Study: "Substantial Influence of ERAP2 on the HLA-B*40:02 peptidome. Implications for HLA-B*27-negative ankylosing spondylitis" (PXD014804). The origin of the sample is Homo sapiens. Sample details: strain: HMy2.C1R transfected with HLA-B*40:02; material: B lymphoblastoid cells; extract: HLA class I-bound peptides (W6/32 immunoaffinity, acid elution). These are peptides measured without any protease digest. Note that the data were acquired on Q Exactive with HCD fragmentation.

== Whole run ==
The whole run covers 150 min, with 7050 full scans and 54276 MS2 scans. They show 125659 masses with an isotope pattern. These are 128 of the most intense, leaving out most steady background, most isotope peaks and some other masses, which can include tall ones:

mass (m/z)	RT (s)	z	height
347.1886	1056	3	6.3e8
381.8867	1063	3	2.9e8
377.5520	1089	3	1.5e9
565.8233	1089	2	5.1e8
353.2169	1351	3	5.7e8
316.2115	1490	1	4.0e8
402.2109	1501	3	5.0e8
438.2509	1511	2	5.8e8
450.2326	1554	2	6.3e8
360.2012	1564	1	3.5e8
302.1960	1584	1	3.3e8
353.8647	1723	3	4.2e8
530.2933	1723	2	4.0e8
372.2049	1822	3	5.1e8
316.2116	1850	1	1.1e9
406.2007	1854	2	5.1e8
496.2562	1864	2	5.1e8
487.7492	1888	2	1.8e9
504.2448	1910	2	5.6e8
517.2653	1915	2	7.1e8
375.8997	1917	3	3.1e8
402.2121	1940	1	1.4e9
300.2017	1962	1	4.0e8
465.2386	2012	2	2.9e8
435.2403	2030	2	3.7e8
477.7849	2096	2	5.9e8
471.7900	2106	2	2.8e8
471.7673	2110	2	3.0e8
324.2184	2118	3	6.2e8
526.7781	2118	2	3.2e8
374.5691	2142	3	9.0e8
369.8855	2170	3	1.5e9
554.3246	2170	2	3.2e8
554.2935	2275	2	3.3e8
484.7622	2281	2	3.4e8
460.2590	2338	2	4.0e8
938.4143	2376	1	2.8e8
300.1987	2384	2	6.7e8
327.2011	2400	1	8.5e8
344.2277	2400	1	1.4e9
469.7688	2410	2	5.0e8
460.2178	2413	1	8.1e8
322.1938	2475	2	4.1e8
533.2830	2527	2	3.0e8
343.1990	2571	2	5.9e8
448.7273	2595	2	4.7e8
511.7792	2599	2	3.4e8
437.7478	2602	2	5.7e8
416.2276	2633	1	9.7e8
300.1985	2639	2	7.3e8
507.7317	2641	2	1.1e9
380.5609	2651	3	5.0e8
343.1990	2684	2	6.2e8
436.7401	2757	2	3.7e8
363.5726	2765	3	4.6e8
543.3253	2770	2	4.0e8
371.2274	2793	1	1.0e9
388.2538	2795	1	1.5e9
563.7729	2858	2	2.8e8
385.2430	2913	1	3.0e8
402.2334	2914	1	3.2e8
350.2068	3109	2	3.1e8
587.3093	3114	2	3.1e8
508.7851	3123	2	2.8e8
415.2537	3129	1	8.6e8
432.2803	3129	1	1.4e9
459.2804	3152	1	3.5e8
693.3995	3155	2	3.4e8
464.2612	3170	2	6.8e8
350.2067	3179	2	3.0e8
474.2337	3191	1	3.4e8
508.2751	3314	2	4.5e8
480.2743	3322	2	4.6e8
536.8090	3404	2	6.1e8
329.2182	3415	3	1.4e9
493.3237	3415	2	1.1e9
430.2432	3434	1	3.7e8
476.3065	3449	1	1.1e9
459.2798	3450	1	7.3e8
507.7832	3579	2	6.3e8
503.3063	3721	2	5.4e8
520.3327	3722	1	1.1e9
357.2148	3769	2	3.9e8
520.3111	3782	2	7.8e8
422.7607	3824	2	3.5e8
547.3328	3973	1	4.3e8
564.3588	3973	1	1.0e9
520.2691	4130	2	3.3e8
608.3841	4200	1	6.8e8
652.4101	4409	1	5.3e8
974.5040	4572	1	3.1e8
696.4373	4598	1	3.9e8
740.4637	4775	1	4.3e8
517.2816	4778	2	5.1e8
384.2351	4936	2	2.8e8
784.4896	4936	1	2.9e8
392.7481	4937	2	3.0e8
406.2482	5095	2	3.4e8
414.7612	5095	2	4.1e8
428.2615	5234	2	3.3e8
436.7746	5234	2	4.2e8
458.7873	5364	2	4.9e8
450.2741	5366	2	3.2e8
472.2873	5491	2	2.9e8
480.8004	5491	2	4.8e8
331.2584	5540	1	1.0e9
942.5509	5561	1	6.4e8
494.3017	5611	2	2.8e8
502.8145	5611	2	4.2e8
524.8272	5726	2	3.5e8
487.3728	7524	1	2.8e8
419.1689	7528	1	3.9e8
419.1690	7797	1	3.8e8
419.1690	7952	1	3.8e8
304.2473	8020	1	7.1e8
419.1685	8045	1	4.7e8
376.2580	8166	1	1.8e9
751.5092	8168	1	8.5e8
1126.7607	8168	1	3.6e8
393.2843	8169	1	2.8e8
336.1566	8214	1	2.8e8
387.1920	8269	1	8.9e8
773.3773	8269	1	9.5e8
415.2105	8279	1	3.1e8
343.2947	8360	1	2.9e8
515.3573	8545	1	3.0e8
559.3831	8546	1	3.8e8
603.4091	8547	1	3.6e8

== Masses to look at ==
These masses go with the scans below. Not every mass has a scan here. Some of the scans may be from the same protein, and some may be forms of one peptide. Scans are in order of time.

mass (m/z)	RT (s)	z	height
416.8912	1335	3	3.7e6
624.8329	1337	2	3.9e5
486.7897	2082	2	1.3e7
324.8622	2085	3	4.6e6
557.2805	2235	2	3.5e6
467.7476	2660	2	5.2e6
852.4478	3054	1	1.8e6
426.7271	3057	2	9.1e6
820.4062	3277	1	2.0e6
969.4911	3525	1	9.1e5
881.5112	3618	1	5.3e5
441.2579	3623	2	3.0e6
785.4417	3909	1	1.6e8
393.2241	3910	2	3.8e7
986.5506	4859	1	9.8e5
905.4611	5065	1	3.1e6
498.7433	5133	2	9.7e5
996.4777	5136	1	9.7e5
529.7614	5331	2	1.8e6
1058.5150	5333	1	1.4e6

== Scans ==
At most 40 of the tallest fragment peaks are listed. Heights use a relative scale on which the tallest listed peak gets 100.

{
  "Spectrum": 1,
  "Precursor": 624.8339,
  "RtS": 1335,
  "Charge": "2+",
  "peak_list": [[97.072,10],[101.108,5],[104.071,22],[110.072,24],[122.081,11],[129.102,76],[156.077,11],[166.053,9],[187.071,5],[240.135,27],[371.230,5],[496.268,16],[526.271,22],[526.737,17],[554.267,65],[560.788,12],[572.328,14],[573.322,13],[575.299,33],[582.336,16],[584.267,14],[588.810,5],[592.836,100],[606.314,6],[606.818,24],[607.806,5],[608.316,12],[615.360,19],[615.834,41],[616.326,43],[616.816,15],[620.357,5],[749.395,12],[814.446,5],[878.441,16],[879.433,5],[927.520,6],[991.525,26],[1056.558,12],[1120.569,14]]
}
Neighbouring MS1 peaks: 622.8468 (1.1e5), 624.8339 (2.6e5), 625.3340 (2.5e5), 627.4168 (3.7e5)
Peak labels: y5 (620.357), y6 (749.395), y7 (878.441), y8 (991.525), y8^2 (496.268), y9 (1120.569), y9^2 (560.788), b3 (371.230), y7-64 (814.446), b2-18 (240.135), a1 (101.108), parent-64^2 (592.836), parent-18^2 (615.834), parent-17^2 (616.326)
Interpretation: KEIEEAM[Oxidation]KRV (prob. 99%)

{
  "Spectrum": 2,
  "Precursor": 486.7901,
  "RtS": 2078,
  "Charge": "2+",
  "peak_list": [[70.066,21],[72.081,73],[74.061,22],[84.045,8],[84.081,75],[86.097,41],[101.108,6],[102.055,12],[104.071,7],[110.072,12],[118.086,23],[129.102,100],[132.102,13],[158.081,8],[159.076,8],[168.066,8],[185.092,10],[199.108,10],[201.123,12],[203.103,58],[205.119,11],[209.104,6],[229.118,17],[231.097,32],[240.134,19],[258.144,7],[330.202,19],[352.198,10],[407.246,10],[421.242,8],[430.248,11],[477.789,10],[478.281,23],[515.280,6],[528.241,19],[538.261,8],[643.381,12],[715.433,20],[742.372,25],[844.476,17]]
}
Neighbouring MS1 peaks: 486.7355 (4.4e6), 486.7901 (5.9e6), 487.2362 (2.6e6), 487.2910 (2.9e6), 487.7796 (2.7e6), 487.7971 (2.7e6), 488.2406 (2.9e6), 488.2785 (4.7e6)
Peak labels: y1 (132.102), y3 (330.202), y7 (715.433), y8 (844.476), b2 (258.144), b5 (515.280), b6 (643.381), b8^2 (421.242), b2-18 (240.134), a1 (101.108), parent-18^2 (477.789), parent-17^2 (478.281), Imm-P (70.066), Imm-T (74.061), Imm-E-18 (84.045), Imm-K-17 (84.081), Imm-L/I (86.097), Imm-E (102.055)
Interpretation: KESGLKPTL (prob. 99%)

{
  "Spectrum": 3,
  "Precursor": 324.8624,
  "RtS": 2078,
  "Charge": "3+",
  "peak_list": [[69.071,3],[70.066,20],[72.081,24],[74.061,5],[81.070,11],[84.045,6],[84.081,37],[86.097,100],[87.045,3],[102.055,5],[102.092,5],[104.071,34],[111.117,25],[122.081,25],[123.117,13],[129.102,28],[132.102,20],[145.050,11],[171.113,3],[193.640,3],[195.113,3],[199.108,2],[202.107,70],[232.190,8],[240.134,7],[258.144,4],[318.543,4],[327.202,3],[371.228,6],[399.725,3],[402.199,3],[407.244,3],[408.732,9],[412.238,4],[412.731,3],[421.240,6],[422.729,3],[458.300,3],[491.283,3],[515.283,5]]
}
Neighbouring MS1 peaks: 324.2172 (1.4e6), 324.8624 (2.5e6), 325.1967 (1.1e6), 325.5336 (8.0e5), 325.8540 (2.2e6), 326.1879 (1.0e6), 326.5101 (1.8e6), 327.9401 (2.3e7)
The same neutral mass as scan 2, in a different charge state and at about the same time. Shared peaks include scan 2's b2, b5, b8^2 and y1.
Peak labels: y1 (132.102), y4 (458.300), b2 (258.144), b4 (402.199), b5 (515.283), b8^2 (421.240), b2-18 (240.134), b8-18^2 (412.238), b8-17^2 (412.731), internal KPT (327.202), Imm-P (70.066), Imm-T (74.061), Imm-E-18 (84.045), Imm-K-17 (84.081), Imm-L/I (86.097), Imm-E (102.055)
Interpretation: KESGLKPTL (prob. 99%)

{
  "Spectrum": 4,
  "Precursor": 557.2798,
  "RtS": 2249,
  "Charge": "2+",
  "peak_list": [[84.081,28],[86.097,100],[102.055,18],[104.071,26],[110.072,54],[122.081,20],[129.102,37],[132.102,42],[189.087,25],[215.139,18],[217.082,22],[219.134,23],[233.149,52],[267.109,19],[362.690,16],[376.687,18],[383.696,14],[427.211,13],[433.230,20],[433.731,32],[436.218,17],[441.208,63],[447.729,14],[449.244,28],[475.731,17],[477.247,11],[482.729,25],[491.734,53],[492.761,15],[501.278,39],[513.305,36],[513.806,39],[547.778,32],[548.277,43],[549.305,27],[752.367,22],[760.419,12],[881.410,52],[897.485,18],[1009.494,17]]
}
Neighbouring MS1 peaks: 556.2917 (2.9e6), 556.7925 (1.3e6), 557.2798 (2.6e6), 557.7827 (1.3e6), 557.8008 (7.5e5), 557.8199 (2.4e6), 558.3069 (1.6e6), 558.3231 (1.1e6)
Peak labels: y1 (132.102), y2 (233.149), y6 (760.419), y7 (897.485), y7^2 (449.244), b2 (217.082), b6 (752.367), b6^2 (376.687), b7 (881.410), b7^2 (441.208), b8^2 (491.734), y2-18 (215.139), y8-17 (1009.494), b8-18^2 (482.729), a2 (189.087), parent-18^2 (548.277), internal EH (267.109), Imm-L/I (86.097), Imm-E (102.055), Imm-H (110.072)
Interpretation: SEHRELETL (prob. 99%)

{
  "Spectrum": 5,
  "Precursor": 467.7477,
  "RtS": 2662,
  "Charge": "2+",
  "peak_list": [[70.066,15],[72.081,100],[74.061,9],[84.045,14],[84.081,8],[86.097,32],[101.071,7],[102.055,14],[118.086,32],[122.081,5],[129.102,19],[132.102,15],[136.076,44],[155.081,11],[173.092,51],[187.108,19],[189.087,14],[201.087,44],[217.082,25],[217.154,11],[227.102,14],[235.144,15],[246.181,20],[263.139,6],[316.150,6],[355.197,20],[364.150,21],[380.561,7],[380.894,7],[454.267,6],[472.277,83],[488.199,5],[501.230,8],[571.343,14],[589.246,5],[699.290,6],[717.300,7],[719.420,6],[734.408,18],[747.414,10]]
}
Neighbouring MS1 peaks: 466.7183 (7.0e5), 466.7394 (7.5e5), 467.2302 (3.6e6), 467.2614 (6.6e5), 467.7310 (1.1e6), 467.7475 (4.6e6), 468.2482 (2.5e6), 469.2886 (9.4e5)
Peak labels: y1 (118.086), y2 (246.181), y4 (472.277), y5 (571.343), y6 (734.408), b2 (201.087), b3 (364.150), y4-18 (454.267), a2 (173.092), internal PE (227.102), internal YV-28 (235.144), internal YV (263.139), internal PEK (355.197), Imm-P (70.066), Imm-V (72.081), Imm-E-18 (84.045), Imm-K-17 (84.081), Imm-E (102.055), Imm-Y (136.076)
Interpretation: AEYVPEKV (prob. 99%)

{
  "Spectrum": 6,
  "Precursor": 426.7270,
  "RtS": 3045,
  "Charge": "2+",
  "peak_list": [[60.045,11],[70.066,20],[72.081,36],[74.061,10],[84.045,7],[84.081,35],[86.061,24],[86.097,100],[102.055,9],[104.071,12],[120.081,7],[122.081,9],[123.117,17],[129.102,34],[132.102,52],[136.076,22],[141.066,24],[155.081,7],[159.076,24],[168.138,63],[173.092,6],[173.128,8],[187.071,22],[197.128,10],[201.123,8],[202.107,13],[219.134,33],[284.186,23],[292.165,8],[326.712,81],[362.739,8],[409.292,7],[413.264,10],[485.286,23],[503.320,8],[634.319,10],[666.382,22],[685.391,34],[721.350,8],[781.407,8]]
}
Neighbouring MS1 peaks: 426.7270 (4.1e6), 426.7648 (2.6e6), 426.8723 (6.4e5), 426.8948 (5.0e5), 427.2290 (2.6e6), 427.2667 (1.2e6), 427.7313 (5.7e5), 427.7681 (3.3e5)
Peak labels: y1 (132.102), y2 (219.134), y5 (503.320), y6 (666.382), y7 (781.407), b2 (187.071), b6 (634.319), b7 (721.350), y2-18 (201.123), a2 (159.076), internal YK (292.165), Imm-S (60.045), Imm-V (72.081), Imm-K-17 (84.081), Imm-L/I (86.097), Imm-Y (136.076)
Interpretation: ADYKGVSL (prob. 99%)

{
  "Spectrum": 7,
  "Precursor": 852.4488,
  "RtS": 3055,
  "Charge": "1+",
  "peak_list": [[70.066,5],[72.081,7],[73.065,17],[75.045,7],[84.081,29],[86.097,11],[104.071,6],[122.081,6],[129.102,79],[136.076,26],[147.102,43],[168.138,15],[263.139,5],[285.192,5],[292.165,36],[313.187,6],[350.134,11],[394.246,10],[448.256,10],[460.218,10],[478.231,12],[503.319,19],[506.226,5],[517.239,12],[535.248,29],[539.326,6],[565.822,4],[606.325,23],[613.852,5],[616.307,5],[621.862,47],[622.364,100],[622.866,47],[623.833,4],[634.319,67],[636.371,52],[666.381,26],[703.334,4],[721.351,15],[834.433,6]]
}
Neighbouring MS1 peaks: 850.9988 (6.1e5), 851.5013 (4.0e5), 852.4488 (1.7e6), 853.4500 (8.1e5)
The same neutral mass as scan 6, in a different charge state and at about the same time. Recurring here: scan 6's b6, b7, y5 and y6.
Peak labels: y5 (503.319), y6 (666.381), b3 (350.134), b4 (478.231), b5 (535.248), b6 (634.319), b7 (721.351), b4-18 (460.218), b5-18 (517.239), b6-18 (616.307), b7-18 (703.334), a6 (606.325), parent-18 (834.433), internal KGV (285.192), internal YKGV (448.256), Imm-V (72.081), Imm-K-17 (84.081), Imm-L/I (86.097), Imm-Y (136.076)
Interpretation: ADYKGVSL (prob. 99%)

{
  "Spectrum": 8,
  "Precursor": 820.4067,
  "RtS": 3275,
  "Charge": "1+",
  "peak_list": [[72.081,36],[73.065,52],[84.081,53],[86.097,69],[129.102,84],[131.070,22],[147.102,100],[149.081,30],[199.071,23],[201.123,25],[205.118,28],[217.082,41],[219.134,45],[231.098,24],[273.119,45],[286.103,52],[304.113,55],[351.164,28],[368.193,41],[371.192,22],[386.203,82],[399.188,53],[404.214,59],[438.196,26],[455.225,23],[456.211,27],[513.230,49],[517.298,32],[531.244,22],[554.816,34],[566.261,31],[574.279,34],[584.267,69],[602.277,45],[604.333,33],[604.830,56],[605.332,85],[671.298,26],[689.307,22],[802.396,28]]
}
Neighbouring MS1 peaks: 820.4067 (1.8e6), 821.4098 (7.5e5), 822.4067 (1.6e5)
Peak labels: y2 (219.134), y5 (404.214), y6 (517.298), y7 (604.333), b2 (217.082), b3 (304.113), b6 (531.244), b7 (602.277), b8 (689.307), y2-18 (201.123), y5-18 (386.203), b4-18 (399.188), b5-18 (456.211), b6-18 (513.230), b7-18 (584.267), b8-18 (671.298), a7 (574.279), parent-18 (802.396), internal GGAS (273.119), Imm-L/I (86.097)
Interpretation: SESLGGASL (prob. 99%)

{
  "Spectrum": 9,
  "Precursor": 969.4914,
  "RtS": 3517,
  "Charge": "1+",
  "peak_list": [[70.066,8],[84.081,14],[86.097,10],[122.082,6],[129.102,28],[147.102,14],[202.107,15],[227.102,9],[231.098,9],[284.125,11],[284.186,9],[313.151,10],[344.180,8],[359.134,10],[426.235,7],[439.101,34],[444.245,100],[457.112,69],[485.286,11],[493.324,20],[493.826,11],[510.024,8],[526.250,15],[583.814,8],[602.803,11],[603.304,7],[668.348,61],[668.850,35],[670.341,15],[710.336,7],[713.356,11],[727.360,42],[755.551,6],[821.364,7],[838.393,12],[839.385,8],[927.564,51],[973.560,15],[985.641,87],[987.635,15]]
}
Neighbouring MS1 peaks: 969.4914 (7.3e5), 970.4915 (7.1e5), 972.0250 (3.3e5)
Peak labels: y4 (444.245), y6 (670.341), y7 (727.360), b5 (526.250), b7 (710.336), b8 (838.393), y4-18 (426.235), y8-17 (839.385), b8-17 (821.364), internal EGP (284.125), internal PSQ (313.151), Imm-P (70.066), Imm-L/I (86.097)
Interpretation: LEGPEPSQL (prob. 99%)

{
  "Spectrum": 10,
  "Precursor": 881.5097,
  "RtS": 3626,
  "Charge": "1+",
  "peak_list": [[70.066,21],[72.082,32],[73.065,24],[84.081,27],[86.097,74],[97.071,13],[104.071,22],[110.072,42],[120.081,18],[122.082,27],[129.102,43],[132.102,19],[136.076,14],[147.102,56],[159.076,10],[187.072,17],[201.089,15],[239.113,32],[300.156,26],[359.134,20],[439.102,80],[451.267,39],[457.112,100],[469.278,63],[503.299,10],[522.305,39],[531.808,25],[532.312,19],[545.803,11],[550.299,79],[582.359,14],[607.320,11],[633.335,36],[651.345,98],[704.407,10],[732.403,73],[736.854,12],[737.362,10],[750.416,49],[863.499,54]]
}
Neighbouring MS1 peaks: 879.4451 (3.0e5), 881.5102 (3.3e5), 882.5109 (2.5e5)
Peak labels: y1 (132.102), y4 (469.278), y5 (582.359), b2 (201.089), b3 (300.156), b5 (550.299), b6 (651.345), b7 (750.416), y4-18 (451.267), b6-18 (633.335), b7-18 (732.403), a5 (522.305), parent-18 (863.499), internal HT (239.113), Imm-V (72.082), Imm-L/I (86.097), Imm-H (110.072)
Interpretation: AEVLHTVL (prob. 99%)

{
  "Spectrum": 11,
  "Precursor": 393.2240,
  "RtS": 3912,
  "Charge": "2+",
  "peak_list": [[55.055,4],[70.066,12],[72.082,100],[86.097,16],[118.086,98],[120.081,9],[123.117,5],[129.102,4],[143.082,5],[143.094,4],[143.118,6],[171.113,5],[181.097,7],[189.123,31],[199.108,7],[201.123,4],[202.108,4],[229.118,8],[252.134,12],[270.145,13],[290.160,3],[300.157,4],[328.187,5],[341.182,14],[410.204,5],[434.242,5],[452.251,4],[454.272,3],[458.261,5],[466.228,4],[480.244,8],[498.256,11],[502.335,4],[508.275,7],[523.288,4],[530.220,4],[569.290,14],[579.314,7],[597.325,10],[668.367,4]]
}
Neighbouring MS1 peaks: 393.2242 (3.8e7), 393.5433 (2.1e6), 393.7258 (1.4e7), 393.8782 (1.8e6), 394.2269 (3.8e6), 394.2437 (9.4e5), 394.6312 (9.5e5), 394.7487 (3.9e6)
Peak labels: y1 (118.086), y2 (189.123), y5 (458.261), b2 (229.118), b3 (328.187), b6 (597.325), b7 (668.367), y2-18 (171.113), b5-18 (508.275), b6-18 (579.314), a2 (201.123), internal AA (143.082), internal PT-18 (181.097), internal PT (199.108), internal PTA-18 (252.134), internal PTA (270.145), internal PTAA (341.182), Imm-P (70.066), Imm-V (72.082), Imm-L/I (86.097)
Interpretation: LDVPTAAV (prob. 95%)

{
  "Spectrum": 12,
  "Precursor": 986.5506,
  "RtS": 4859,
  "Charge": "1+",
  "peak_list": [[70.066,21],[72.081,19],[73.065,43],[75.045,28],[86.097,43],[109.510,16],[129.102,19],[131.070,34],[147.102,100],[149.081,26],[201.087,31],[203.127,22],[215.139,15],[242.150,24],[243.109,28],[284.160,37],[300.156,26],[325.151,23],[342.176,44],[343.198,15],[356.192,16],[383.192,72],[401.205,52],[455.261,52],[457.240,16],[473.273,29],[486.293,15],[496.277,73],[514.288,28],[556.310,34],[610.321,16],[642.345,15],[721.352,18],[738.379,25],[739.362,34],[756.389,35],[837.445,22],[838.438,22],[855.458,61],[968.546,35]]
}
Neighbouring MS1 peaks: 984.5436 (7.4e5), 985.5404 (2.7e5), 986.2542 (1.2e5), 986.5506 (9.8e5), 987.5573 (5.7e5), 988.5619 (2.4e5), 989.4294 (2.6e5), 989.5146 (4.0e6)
Peak labels: y4 (473.273), b2 (201.087), b3 (300.156), b4 (401.205), b5 (514.288), b6 (642.345), b7 (756.389), b8 (855.458), y4-18 (455.261), b4-18 (383.192), b5-18 (496.277), b7-18 (738.379), b7-17 (739.362), b8-18 (837.445), b8-17 (838.438), a5 (486.293), parent-18 (968.546), internal TI (215.139), internal IQ (242.150), internal QN (243.109), internal QNV (342.176), internal TIQ (343.198), internal IQN (356.192), internal TIQN (457.240), Imm-V (72.081), Imm-L/I (86.097)
Interpretation: AEVTIQNVI (prob. 99%)

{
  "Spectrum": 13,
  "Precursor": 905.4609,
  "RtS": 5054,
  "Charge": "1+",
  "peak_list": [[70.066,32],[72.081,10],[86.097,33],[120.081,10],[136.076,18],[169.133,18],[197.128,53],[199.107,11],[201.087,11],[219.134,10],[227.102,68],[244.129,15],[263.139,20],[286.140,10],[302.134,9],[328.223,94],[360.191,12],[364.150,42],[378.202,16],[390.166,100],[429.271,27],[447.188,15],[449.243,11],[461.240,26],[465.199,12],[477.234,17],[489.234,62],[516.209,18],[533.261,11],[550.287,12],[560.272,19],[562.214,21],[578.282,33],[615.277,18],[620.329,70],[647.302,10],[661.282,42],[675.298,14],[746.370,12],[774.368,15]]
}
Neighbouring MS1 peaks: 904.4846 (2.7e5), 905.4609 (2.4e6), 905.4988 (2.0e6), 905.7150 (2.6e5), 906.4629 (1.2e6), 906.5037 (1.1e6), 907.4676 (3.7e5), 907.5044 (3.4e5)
Peak labels: y5 (620.329), b3 (286.140), b6 (675.298), b7 (774.368), a6 (647.302), a7 (746.370), Imm-P (70.066), Imm-V (72.081), Imm-L/I (86.097), Imm-Y (136.076)
Interpretation: GDIPEYVL (prob. 90%)

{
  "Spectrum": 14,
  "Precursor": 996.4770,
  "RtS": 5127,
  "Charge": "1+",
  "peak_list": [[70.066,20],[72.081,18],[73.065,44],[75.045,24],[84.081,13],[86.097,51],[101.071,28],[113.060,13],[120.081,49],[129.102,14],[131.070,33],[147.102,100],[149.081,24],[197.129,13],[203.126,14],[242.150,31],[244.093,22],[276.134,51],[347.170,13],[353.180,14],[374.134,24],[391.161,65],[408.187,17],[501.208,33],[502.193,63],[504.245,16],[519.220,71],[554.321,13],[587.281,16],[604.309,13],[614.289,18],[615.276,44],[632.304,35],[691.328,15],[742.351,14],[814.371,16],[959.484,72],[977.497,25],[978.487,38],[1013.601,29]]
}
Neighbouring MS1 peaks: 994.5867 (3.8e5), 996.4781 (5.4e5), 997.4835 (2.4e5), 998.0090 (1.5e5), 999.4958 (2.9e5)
Peak labels: b2 (244.093), b3 (391.161), b4 (519.220), b5 (632.304), y3-18 (347.170), b4-18 (501.208), b4-17 (502.193), b5-18 (614.289), b5-17 (615.276), b6-18 (742.351), b7-17 (814.371), a1 (101.071), a5 (604.309), parent-18 (978.487), internal QI (242.150), internal FQ (276.134), internal DFQI (504.245), Imm-L/I (86.097), Imm-F (120.081)
Interpretation: QDFQIQAF (prob. 99%)

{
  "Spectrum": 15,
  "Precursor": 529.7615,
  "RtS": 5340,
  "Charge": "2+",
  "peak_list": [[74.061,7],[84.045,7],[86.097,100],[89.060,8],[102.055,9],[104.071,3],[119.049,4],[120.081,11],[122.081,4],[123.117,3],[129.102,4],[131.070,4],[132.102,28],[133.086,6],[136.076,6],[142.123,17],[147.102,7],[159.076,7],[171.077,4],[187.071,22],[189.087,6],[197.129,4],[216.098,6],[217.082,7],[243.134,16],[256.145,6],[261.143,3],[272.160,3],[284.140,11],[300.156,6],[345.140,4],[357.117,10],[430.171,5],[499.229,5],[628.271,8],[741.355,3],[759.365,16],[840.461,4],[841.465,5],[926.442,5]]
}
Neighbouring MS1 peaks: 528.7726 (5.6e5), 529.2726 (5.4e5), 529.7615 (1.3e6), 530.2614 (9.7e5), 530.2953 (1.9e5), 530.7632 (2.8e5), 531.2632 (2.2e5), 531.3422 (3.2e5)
Peak labels: y1 (132.102), y2 (261.143), y6 (759.365), b2 (187.071), b3 (300.156), y2-18 (243.134), y6-18 (741.355), a2 (159.076), a3 (272.160), internal SQ (216.098), internal PW-28 (256.145), internal PW (284.140), internal SQE (345.140), internal PWSQ (499.229), internal PWSQE (628.271), Imm-E-18 (84.045), Imm-L/I (86.097), Imm-E (102.055)
Interpretation: GEIPWSQEL (prob. 99%)

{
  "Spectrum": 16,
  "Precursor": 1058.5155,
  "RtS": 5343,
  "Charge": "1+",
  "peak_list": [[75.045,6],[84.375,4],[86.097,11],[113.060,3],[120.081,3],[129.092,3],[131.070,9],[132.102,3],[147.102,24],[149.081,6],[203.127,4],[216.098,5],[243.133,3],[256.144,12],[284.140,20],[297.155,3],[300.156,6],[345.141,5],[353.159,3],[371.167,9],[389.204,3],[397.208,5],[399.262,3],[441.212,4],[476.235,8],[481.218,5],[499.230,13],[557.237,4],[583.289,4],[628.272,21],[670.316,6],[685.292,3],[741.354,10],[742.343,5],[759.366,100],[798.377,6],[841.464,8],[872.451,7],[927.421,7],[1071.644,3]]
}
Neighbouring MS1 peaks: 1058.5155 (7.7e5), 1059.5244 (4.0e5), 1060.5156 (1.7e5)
The same neutral mass as scan 15, in a different charge state and at about the same time. Recurring here: scan 15's b3, y1 and y6.
Peak labels: y1 (132.102), y3 (389.204), y4 (476.235), y6 (759.366), y7 (872.451), b3 (300.156), b4 (397.208), b5 (583.289), b6 (670.316), b7 (798.377), b8 (927.421), y2-18 (243.133), y6-18 (741.354), y6-17 (742.343), internal SQ (216.098), internal PW-28 (256.144), internal PW (284.140), internal SQE (345.141), internal PWSQ (499.230), internal PWSQE (628.272), Imm-L/I (86.097)
Interpretation: GEIPWSQEL (prob. 99%)

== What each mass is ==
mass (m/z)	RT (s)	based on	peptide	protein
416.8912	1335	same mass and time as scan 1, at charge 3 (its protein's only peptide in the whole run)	KEIEEAM[Oxidation]KRV	SRSF11 (rests on one peptide)
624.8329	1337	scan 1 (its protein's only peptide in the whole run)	KEIEEAM[Oxidation]KRV	SRSF11 (rests on one peptide)
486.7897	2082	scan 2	KESGLKPTL	ZNF106
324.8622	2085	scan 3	KESGLKPTL	ZNF106
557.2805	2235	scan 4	SEHRELETL	CNTROB
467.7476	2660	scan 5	AEYVPEKV	CSTF3
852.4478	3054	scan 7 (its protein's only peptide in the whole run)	ADYKGVSL	TTPAL (rests on one peptide)
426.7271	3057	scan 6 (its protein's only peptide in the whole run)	ADYKGVSL	TTPAL (rests on one peptide)
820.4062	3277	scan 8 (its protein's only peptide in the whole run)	SESLGGASL	GRIN2D (rests on one peptide)
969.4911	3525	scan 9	LEGPEPSQL	KPNB1
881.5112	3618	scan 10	AEVLHTVL	CTU1
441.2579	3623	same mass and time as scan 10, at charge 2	AEVLHTVL	CTU1
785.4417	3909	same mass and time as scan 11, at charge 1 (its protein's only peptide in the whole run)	LDVPTAAV	IFI30 (rests on one peptide)
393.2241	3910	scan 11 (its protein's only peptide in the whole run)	LDVPTAAV	IFI30 (rests on one peptide)
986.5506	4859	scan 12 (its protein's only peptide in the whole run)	AEVTIQNVI	ADGRE5 (rests on one peptide)
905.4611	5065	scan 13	GDIPEYVL	CSTF3
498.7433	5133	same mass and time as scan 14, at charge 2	QDFQIQAF	ATP6AP1
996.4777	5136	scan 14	QDFQIQAF	ATP6AP1
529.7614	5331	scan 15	GEIPWSQEL	PDPK1
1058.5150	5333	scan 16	GEIPWSQEL	PDPK1

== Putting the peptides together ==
- Scans 5 and 13: 2 peptides of Cleavage stimulation factor subunit 3 (CSTF3, Q12996). These scans cover residues 11-18 and 441-448 of its 717 residues.